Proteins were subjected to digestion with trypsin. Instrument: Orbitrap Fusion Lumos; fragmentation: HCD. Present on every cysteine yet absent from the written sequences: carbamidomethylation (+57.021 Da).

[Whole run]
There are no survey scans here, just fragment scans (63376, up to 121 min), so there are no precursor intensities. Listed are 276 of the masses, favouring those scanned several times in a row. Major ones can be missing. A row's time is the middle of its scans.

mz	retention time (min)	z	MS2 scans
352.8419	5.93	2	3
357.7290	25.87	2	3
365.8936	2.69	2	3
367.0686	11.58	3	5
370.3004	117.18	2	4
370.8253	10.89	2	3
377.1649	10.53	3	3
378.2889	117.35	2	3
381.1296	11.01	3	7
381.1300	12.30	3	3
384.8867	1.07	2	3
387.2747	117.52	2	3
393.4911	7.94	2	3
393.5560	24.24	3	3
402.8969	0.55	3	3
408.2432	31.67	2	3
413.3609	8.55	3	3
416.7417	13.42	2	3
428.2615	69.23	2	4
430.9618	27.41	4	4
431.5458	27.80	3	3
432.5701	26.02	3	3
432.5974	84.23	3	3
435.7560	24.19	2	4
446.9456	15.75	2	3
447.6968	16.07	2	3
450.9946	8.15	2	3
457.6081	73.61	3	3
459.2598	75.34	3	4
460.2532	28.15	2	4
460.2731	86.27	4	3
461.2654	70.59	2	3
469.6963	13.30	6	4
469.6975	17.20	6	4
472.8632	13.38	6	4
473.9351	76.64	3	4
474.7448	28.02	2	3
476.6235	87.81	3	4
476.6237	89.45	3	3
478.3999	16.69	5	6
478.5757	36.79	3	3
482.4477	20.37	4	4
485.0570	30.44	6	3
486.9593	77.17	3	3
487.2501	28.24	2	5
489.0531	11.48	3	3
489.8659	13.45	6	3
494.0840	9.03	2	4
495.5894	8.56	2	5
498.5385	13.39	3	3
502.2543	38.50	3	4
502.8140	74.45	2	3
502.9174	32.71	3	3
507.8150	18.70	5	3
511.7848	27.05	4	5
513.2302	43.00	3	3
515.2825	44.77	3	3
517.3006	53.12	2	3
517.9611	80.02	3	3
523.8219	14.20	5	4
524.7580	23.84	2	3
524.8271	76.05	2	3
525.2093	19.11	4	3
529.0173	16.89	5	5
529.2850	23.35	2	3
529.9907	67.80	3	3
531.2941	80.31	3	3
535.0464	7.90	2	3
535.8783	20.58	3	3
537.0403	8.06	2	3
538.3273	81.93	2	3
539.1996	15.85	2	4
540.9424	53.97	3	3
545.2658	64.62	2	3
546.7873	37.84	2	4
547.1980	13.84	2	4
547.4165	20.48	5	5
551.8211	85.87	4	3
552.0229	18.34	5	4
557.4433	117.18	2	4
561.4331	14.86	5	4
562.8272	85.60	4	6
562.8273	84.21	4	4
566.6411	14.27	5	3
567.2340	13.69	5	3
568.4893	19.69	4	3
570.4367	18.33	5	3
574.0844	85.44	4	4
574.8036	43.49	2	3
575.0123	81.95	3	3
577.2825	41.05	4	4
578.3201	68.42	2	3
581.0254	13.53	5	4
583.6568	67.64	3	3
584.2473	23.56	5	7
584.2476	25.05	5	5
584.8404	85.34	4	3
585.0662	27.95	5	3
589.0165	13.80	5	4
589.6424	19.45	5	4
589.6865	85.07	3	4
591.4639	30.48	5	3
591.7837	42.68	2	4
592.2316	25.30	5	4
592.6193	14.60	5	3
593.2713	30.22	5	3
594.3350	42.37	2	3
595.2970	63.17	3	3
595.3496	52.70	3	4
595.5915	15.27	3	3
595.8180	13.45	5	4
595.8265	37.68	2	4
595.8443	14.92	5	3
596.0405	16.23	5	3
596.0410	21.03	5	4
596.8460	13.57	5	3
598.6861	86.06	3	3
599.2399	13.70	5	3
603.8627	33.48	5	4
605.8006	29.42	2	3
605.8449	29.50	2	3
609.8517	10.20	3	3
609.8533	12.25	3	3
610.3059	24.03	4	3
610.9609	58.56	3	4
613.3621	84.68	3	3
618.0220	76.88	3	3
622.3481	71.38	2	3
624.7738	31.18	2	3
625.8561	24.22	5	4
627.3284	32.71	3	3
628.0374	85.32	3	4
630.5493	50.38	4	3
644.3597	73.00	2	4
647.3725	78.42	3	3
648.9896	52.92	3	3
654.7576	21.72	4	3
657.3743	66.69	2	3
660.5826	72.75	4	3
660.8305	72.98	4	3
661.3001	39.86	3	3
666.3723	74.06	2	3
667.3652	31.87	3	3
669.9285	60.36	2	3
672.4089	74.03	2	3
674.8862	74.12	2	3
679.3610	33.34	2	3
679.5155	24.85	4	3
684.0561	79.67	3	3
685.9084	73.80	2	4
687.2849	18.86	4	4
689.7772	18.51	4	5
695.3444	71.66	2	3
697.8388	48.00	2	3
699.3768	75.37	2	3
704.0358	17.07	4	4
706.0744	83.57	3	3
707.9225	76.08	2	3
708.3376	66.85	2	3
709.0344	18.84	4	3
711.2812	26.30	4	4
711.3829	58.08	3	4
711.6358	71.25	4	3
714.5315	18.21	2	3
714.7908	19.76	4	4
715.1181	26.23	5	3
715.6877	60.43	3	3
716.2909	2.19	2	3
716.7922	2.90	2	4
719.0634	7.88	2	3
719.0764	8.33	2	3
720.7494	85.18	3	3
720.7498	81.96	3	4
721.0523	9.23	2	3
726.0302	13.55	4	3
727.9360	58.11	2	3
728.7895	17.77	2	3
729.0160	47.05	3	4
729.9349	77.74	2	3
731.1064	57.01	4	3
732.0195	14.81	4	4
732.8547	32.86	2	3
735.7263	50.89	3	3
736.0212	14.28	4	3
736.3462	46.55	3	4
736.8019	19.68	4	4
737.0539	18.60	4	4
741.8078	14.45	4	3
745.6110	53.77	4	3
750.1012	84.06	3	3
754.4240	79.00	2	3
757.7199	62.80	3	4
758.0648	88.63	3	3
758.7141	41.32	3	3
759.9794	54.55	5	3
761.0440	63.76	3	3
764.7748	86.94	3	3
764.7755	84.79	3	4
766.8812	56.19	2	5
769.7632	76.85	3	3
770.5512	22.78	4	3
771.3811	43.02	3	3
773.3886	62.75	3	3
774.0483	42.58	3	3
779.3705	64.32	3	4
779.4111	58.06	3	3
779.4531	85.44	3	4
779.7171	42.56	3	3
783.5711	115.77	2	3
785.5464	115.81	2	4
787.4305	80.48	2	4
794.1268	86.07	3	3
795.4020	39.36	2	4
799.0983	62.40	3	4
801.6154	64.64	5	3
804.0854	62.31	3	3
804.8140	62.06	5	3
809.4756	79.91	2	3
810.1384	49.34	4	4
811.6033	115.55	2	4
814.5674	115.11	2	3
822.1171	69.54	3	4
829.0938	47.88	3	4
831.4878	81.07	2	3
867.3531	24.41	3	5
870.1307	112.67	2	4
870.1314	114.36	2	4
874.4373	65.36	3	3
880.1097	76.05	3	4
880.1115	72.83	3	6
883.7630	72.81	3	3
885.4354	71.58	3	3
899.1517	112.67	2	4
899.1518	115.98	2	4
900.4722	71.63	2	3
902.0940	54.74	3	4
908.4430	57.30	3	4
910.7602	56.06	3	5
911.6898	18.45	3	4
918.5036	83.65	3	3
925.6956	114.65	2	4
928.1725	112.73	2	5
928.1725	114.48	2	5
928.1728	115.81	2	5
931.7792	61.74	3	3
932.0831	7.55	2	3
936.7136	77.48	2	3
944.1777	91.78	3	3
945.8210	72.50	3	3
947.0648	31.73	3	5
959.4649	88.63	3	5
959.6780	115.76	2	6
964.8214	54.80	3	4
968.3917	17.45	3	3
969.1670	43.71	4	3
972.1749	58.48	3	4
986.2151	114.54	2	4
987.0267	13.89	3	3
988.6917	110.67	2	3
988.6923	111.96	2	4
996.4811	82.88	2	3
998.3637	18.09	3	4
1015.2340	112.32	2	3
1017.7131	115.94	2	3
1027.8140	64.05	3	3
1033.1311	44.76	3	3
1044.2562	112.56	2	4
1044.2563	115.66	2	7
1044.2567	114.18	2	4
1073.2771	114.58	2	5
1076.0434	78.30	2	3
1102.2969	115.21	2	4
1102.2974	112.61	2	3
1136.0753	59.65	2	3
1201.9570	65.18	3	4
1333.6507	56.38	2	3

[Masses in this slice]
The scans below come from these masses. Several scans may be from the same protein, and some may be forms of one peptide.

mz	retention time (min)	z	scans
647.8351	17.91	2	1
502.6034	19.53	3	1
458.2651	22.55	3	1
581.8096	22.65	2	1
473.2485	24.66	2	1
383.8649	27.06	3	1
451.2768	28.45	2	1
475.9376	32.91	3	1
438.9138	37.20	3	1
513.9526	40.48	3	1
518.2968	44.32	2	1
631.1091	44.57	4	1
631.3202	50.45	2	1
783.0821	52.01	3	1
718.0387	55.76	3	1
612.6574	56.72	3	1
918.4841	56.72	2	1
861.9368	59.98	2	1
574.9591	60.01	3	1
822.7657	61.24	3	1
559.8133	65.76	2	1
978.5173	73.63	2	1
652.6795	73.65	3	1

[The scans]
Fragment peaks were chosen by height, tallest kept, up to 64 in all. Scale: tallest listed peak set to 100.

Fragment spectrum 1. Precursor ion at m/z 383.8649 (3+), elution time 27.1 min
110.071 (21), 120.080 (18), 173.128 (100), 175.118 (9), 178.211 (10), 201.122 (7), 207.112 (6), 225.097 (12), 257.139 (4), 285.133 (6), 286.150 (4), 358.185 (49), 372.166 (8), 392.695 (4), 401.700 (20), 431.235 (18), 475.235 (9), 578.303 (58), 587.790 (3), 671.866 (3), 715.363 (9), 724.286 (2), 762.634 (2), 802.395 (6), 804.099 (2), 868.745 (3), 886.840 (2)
Hits:
* SIFSHFQQR | 0.99
Identified fragments: 175.12 is y1+ | 431.24 is y3+ | 578.30 is y4+ | 715.36 is y5+ | 358.19 is y5++ | 802.40 is y6+ | 401.70 is y6++ | 475.24 is y7++ | 201.12 is b2+ | 286.15 is y2-NH3+ | 392.70 is y6-H2O++ | 173.13 is a2+ | 225.10 is SH internal | 257.14 is HF-CO internal | 285.13 is HF internal | 372.17 is FSH internal | 110.07 is immonium H | 120.08 is immonium F

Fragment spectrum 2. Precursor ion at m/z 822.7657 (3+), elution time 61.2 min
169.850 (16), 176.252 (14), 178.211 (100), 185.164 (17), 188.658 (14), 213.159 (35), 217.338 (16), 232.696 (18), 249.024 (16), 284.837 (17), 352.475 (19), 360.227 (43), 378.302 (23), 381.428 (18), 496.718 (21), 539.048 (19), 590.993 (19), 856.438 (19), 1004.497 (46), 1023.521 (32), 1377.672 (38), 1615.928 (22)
Hits:
* VIFVPFSNGKPAGEPIDFATGFR | 0.60
Identified fragments: 1023.52 is y9+ | 1377.67 is y13+ | 1004.50 is y19++ | 213.16 is b2+ | 360.23 is b3+ | 185.16 is a2+

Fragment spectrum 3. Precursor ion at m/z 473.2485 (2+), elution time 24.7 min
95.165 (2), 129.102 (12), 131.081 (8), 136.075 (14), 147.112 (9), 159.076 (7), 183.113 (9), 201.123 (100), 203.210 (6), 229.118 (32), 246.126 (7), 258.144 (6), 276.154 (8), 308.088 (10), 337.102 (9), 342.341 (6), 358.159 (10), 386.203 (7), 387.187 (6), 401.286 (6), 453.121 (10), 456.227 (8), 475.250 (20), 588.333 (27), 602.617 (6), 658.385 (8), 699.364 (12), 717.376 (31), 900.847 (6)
Hits:
* DLELAQEK | 0.99
Identified fragments: 147.11 is y1+ | 276.15 is y2+ | 475.25 is y4+ | 588.33 is y5+ | 717.38 is y6+ | 229.12 is b2+ | 358.16 is b3+ | 129.10 is y1-H2O+ | 258.14 is y2-H2O+ | 386.20 is y3-H2O+ | 387.19 is y3-NH3+ | 699.36 is y6-H2O+ | 201.12 is a2+

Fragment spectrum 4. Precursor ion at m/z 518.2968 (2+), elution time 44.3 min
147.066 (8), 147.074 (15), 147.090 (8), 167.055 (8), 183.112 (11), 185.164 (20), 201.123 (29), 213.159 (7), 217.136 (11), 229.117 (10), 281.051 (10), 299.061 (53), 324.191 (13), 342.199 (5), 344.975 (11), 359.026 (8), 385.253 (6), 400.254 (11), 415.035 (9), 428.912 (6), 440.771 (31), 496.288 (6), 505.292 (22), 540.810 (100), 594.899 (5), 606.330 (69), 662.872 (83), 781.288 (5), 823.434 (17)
Hits:
* VIFFEPGVK | 0.40
Identified fragments: 400.25 is y4+ | 823.43 is y7+ | 213.16 is b2+ | 185.16 is a2+

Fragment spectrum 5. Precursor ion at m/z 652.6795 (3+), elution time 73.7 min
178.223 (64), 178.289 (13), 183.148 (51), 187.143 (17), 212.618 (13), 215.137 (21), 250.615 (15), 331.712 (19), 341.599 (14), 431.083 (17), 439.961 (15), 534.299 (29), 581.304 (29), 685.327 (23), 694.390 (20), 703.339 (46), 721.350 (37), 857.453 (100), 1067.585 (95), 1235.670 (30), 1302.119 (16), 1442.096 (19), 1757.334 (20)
Hits:
* LTGSGASFPAPIYLTWFK | 0.90
Identified fragments: 581.30 is y4+ | 694.39 is y5+ | 857.45 is y6+ | 1067.59 is y8+ | 534.30 is y8++ | 1235.67 is y10+ | 215.14 is b2+ | 721.35 is b8+ | 703.34 is b8-H2O+ | 187.14 is a2+

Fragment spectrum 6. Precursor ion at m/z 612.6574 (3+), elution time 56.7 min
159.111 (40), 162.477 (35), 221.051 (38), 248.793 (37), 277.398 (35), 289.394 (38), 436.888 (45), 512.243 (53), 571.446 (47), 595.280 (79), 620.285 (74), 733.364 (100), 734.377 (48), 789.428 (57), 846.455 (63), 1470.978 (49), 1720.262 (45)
Hits:
* VAVLNYQMALLESDAAK | 0.60
Identified fragments: 620.29 is y6+ | 733.36 is y7+ | 846.46 is y8+

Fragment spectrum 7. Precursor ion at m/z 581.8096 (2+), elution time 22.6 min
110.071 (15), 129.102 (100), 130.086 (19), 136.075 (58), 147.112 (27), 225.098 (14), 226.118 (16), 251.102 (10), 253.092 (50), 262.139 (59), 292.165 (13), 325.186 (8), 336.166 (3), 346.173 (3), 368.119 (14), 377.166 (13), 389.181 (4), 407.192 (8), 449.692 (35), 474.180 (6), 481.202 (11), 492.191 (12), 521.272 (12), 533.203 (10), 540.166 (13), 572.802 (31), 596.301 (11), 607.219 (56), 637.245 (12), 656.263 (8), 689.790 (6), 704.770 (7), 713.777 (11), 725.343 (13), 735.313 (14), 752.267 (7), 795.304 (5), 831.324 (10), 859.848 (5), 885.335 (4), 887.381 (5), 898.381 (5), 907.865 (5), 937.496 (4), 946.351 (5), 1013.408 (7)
Hits:
* QPVLESYQAK | 0.99
Identified fragments: 147.11 is y1+ | 596.30 is y5+ | 725.34 is y6+ | 937.50 is y8+ | 226.12 is b2+ | 325.19 is b3+ | 129.10 is y1-H2O+ | 130.09 is y1-NH3+ | 572.80 is p-H2O++ | 136.08 is immonium Y

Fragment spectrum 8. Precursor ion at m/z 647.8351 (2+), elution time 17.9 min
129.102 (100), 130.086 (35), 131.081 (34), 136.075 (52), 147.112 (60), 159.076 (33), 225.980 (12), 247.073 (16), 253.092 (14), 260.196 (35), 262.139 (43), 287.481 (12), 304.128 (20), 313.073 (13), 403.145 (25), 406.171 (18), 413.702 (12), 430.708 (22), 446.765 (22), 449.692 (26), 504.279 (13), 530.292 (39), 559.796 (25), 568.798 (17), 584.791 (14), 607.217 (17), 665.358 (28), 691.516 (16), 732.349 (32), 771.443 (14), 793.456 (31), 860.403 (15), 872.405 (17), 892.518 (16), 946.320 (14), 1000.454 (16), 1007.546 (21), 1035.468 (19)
Hits:
* GDLSEDVYRIK | 0.45
Identified fragments: 147.11 is y1+ | 260.20 is y2+ | 793.46 is y6+ | 1035.47 is b9+ | 129.10 is y1-H2O+ | 130.09 is y1-NH3+ | 136.08 is immonium Y

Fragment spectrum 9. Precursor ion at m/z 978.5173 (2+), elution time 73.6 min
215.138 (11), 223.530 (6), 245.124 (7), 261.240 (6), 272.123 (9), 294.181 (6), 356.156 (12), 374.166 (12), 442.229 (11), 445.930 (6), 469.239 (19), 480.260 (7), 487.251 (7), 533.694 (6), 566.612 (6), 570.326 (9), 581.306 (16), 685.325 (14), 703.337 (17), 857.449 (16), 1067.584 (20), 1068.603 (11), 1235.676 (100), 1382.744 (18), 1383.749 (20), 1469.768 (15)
The same neutral mass as scan 5, at another charge and at about the same time. Recurring here: scan 5's b2+, y4+, y6+, y8+ and y10+.
Hits:
* LTGSGASFPAPIYLTWFK | 0.99
Identified fragments: 294.18 is y2+ | 480.26 is y3+ | 581.31 is y4+ | 857.45 is y6+ | 1067.58 is y8+ | 1235.68 is y10+ | 1382.74 is y11+ | 1469.77 is y12+ | 215.14 is b2+ | 487.25 is b6+ | 469.24 is b6-H2O+ | 703.34 is b8-H2O+ | 1383.75 is y11+ isotope

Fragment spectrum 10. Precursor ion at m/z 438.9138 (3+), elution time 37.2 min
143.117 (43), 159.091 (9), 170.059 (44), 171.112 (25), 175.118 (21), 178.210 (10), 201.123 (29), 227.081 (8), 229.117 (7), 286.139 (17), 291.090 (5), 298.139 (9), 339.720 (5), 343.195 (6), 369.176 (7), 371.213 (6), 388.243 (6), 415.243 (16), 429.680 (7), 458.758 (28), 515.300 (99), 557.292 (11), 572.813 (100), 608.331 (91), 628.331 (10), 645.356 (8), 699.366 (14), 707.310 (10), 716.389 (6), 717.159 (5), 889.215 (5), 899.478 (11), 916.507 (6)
Hits:
* VADISLAAWGRR | 0.99
Identified fragments: 175.12 is y1+ | 388.24 is y3+ | 645.36 is y5+ | 716.39 is y6+ | 415.24 is y7++ | 916.51 is y8+ | 458.76 is y8++ | 515.30 is y9++ | 572.81 is y10++ | 608.33 is y11++ | 171.11 is b2+ | 286.14 is b3+ | 371.21 is y3-NH3+ | 557.29 is y4-NH3+ | 628.33 is y5-NH3+ | 699.37 is y6-NH3+ | 899.48 is y8-NH3+ | 143.12 is a2+ | 201.12 is IS internal | 229.12 is DI internal | 343.20 is SLAA internal | 159.09 is immonium W

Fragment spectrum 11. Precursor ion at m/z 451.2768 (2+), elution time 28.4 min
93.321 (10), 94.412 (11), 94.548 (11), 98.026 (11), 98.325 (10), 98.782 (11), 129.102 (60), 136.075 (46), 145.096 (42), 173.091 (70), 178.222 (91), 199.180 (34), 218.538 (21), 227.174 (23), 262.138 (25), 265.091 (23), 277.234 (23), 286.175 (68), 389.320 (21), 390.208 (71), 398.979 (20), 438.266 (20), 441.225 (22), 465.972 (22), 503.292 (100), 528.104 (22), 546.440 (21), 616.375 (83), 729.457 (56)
Hits:
* TALIIGASR | 0.99
Identified fragments: 390.21 is y4+ | 503.29 is y5+ | 616.38 is y6+ | 729.46 is y7+ | 173.09 is b2+ | 286.18 is b3+ | 145.10 is a2+ | 199.18 is LI-CO internal | 227.17 is LI internal

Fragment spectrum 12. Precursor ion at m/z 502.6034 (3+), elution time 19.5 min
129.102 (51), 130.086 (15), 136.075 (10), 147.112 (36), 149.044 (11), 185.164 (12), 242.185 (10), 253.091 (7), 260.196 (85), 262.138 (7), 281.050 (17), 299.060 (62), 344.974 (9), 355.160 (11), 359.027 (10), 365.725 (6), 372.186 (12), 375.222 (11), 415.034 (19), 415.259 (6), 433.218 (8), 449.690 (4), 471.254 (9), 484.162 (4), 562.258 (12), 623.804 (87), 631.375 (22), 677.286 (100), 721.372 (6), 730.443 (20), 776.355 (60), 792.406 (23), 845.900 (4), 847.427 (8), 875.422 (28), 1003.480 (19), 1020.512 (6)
Hits:
* RFEEDVVQKDIK | 0.99
Identified fragments: 147.11 is y1+ | 260.20 is y2+ | 375.22 is y3+ | 631.38 is y5+ | 730.44 is y6+ | 365.73 is y6++ | 415.26 is y7++ | 433.22 is b3+ | 562.26 is b4+ | 677.29 is b5+ | 776.36 is b6+ | 875.42 is b7+ | 1003.48 is b8+ | 623.80 is b10++ | 129.10 is y1-H2O+ | 130.09 is y1-NH3+ | 242.19 is y2-H2O+ | 847.43 is a7+ | 372.19 is QKD internal | 471.25 is VQKD internal

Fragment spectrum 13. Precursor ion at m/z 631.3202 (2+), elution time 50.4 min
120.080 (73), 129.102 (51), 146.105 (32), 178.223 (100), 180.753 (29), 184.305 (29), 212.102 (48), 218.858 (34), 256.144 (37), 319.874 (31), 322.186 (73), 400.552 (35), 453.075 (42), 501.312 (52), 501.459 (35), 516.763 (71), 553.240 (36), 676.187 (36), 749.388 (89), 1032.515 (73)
Hits:
* QTPWGAAIDFR | 0.90
Identified fragments: 322.19 is y2+ | 749.39 is y7+ | 1032.52 is y9+ | 516.76 is y9++ | 212.10 is b2-H2O+ | 553.24 is b5-NH3+ | 120.08 is immonium F

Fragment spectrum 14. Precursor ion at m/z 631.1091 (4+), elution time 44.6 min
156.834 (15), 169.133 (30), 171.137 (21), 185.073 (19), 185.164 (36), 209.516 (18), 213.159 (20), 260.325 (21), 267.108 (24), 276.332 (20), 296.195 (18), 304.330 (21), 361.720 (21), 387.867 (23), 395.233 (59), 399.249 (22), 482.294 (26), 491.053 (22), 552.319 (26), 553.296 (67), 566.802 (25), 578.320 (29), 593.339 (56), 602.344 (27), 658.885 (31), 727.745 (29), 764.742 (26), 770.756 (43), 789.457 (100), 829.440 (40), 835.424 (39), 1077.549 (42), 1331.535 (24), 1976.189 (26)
Hits:
* VIEHAVADLEKITGQKPVVTFAR | 0.90
Identified fragments: 593.34 is y5+ | 789.46 is y7+ | 395.23 is y7++ | 602.34 is y11++ | 658.89 is y12++ | 482.29 is y13+++ | 213.16 is b2+ | 835.42 is b8+ | 1077.55 is b10+ | 578.32 is b16+++ | 185.16 is a2+ | 267.11 is EH internal | 296.20 is PVV internal

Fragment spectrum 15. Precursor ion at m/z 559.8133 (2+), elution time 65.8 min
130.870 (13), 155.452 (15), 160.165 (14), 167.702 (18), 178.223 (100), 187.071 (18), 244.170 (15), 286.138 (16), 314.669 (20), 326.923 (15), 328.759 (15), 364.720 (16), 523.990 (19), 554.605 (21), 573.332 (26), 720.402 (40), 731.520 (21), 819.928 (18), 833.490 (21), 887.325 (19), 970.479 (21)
Hits:
* EGVLFDLLGR | 0.90
Identified fragments: 573.33 is y5+ | 720.40 is y6+ | 833.49 is y7+ | 187.07 is b2+ | 286.14 is b3+

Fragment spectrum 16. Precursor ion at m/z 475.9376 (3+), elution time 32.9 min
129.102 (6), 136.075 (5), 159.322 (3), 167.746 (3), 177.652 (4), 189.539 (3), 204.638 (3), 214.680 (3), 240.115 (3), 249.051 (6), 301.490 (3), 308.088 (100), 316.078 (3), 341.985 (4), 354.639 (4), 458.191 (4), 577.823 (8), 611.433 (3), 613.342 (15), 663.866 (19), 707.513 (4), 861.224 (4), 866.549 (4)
Hits:
* VTALRLPGGASMPR | 0.60
Identified fragments: 613.34 is y12++ | 663.87 is y13++ | 577.82 is b12++

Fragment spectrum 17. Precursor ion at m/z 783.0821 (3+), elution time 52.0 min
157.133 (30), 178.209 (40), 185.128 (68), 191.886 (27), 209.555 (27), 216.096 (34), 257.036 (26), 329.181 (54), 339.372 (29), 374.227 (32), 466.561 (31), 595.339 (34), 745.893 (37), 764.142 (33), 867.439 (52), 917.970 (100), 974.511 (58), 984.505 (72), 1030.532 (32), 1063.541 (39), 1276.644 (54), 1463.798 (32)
Hits:
* LASQLTGWTLNVMTEKDIQAK | 0.90
Identified fragments: 1063.54 is y9+ | 1276.64 is y11+ | 745.89 is y13++ | 867.44 is y15++ | 917.97 is y16++ | 974.51 is y17++ | 185.13 is b2+ | 329.18 is y3-NH3+ | 157.13 is a2+ | 216.10 is SQ internal

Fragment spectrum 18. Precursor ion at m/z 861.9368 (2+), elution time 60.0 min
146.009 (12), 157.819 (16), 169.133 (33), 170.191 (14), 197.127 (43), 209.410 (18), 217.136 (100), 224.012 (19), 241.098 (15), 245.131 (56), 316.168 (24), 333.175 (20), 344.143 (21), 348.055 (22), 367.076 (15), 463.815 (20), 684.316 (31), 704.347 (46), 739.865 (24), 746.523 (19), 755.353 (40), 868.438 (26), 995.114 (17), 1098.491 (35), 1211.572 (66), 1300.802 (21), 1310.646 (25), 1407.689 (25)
Hits:
* MIAPVLDDIASTYEGK | 0.99
Identified fragments: 333.18 is y3+ | 684.32 is y6+ | 755.35 is y7+ | 868.44 is y8+ | 1098.49 is y10+ | 1211.57 is y11+ | 1310.65 is y12+ | 1407.69 is y13+ | 704.35 is y13++ | 739.87 is y14++ | 245.13 is b2+ | 316.17 is b3+ | 217.14 is a2+ | 169.13 is PV-CO internal | 197.13 is PV internal | 344.14 is LDD internal

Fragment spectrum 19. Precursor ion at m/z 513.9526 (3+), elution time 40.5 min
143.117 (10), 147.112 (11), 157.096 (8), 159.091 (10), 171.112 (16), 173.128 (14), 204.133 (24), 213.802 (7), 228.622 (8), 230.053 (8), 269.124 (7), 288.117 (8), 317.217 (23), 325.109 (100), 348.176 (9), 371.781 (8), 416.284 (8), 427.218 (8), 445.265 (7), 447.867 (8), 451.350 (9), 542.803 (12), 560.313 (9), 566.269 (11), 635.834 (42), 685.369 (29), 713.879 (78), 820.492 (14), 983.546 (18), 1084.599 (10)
Hits:
* LGVGETYKFEVLGK | 0.99
Identified fragments: 147.11 is y1+ | 204.13 is y2+ | 317.22 is y3+ | 416.28 is y4+ | 820.49 is y7+ | 983.55 is y8+ | 1084.60 is y9+ | 542.80 is y9++ | 635.83 is y11++ | 685.37 is y12++ | 713.88 is y13++ | 171.11 is b2+ | 143.12 is a2+ | 157.10 is GV internal | 288.12 is GET internal

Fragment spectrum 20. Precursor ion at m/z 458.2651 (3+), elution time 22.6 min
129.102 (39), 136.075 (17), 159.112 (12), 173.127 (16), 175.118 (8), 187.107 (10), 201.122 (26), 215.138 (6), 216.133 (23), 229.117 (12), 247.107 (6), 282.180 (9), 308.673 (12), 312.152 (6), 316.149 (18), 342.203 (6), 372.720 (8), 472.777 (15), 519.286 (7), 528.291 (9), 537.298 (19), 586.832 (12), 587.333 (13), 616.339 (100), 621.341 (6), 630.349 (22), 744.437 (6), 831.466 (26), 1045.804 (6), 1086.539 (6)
Hits:
* LSVELSKPTATAR | 0.99
Identified fragments: 175.12 is y1+ | 519.29 is y5+ | 616.34 is y6+ | 308.67 is y6++ | 744.44 is y7+ | 372.72 is y7++ | 831.47 is y8+ | 472.78 is y9++ | 537.30 is y10++ | 586.83 is y11++ | 630.35 is y12++ | 201.12 is b2+ | 528.29 is y10-H2O++ | 621.34 is y12-H2O++ | 282.18 is b3-H2O+ | 173.13 is a2+ | 159.11 is SV-CO internal | 187.11 is SV internal | 216.13 is SK internal | 229.12 is VE internal | 316.15 is SVE internal | 342.20 is VEL internal | 587.33 is y11++ isotope

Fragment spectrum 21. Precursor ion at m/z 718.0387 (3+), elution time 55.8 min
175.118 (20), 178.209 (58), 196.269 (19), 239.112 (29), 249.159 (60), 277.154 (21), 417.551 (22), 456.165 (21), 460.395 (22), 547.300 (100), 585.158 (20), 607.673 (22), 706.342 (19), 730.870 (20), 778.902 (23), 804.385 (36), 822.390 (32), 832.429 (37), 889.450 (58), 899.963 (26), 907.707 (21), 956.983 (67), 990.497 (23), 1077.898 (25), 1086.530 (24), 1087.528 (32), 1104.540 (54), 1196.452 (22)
Hits:
* IYASTTNALINTGDGIGMALR | 0.90
Identified fragments: 175.12 is y1+ | 547.30 is y5+ | 832.43 is y8+ | 889.45 is y9+ | 990.50 is y10+ | 1104.54 is y11+ | 277.15 is b2+ | 822.39 is b8+ | 1086.53 is y11-H2O+ | 804.39 is b8-H2O+ | 249.16 is a2+ | 1087.53 is y11-H2O+ isotope

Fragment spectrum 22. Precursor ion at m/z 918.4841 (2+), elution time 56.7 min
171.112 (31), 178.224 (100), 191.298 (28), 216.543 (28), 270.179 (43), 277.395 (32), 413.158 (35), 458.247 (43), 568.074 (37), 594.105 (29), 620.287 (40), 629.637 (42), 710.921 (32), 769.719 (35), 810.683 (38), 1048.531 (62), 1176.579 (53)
Hits:
* VAVLNYQMALLESDAAK | 0.90
Identified fragments: 620.29 is y6+ | 1048.53 is y10+ | 1176.58 is y11+ | 171.11 is b2+ | 270.18 is b3+

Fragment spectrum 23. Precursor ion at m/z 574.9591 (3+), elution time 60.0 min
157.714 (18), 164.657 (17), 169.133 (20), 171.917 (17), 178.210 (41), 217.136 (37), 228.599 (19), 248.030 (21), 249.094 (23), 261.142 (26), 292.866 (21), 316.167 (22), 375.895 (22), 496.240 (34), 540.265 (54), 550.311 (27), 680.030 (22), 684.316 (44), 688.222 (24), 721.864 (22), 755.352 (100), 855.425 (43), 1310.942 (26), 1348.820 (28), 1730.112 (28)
Same neutral mass as scan 18, in a different charge state and at about the same time. Shared peaks include scan 18's b3+, y6+ and y7+.
Hits:
* MIAPVLDDIASTYEGK | 0.90
Identified fragments: 496.24 is y4+ | 684.32 is y6+ | 755.35 is y7+ | 316.17 is b3+ | 855.43 is b8+ | 217.14 is a2+ | 540.27 is PVLDD internal

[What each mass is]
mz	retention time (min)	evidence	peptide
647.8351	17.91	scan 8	GDLSEDVYRIK (only a guess)
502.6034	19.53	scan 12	RFEEDVVQKDIK
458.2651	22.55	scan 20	LSVELSKPTATAR
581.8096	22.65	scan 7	QPVLESYQAK
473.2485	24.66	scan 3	DLELAQEK
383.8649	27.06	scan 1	SIFSHFQQR
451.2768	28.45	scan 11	TALIIGASR
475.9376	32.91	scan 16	VTALRLPGGASMPR (uncertain)
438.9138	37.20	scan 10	VADISLAAWGRR
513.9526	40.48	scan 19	LGVGETYKFEVLGK
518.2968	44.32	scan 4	VIFFEPGVK (only a guess)
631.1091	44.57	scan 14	VIEHAVADLEKITGQKPVVTFAR
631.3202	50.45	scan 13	QTPWGAAIDFR
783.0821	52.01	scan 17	LASQLTGWTLNVMTEKDIQAK
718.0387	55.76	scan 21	IYASTTNALINTGDGIGMALR
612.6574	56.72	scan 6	VAVLNYQMALLESDAAK (uncertain)
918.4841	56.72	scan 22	VAVLNYQMALLESDAAK
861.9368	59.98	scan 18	MIAPVLDDIASTYEGK
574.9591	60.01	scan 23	MIAPVLDDIASTYEGK
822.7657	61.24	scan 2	VIFVPFSNGKPAGEPIDFATGFR (uncertain)
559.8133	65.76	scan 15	EGVLFDLLGR
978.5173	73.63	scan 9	LTGSGASFPAPIYLTWFK
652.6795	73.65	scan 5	LTGSGASFPAPIYLTWFK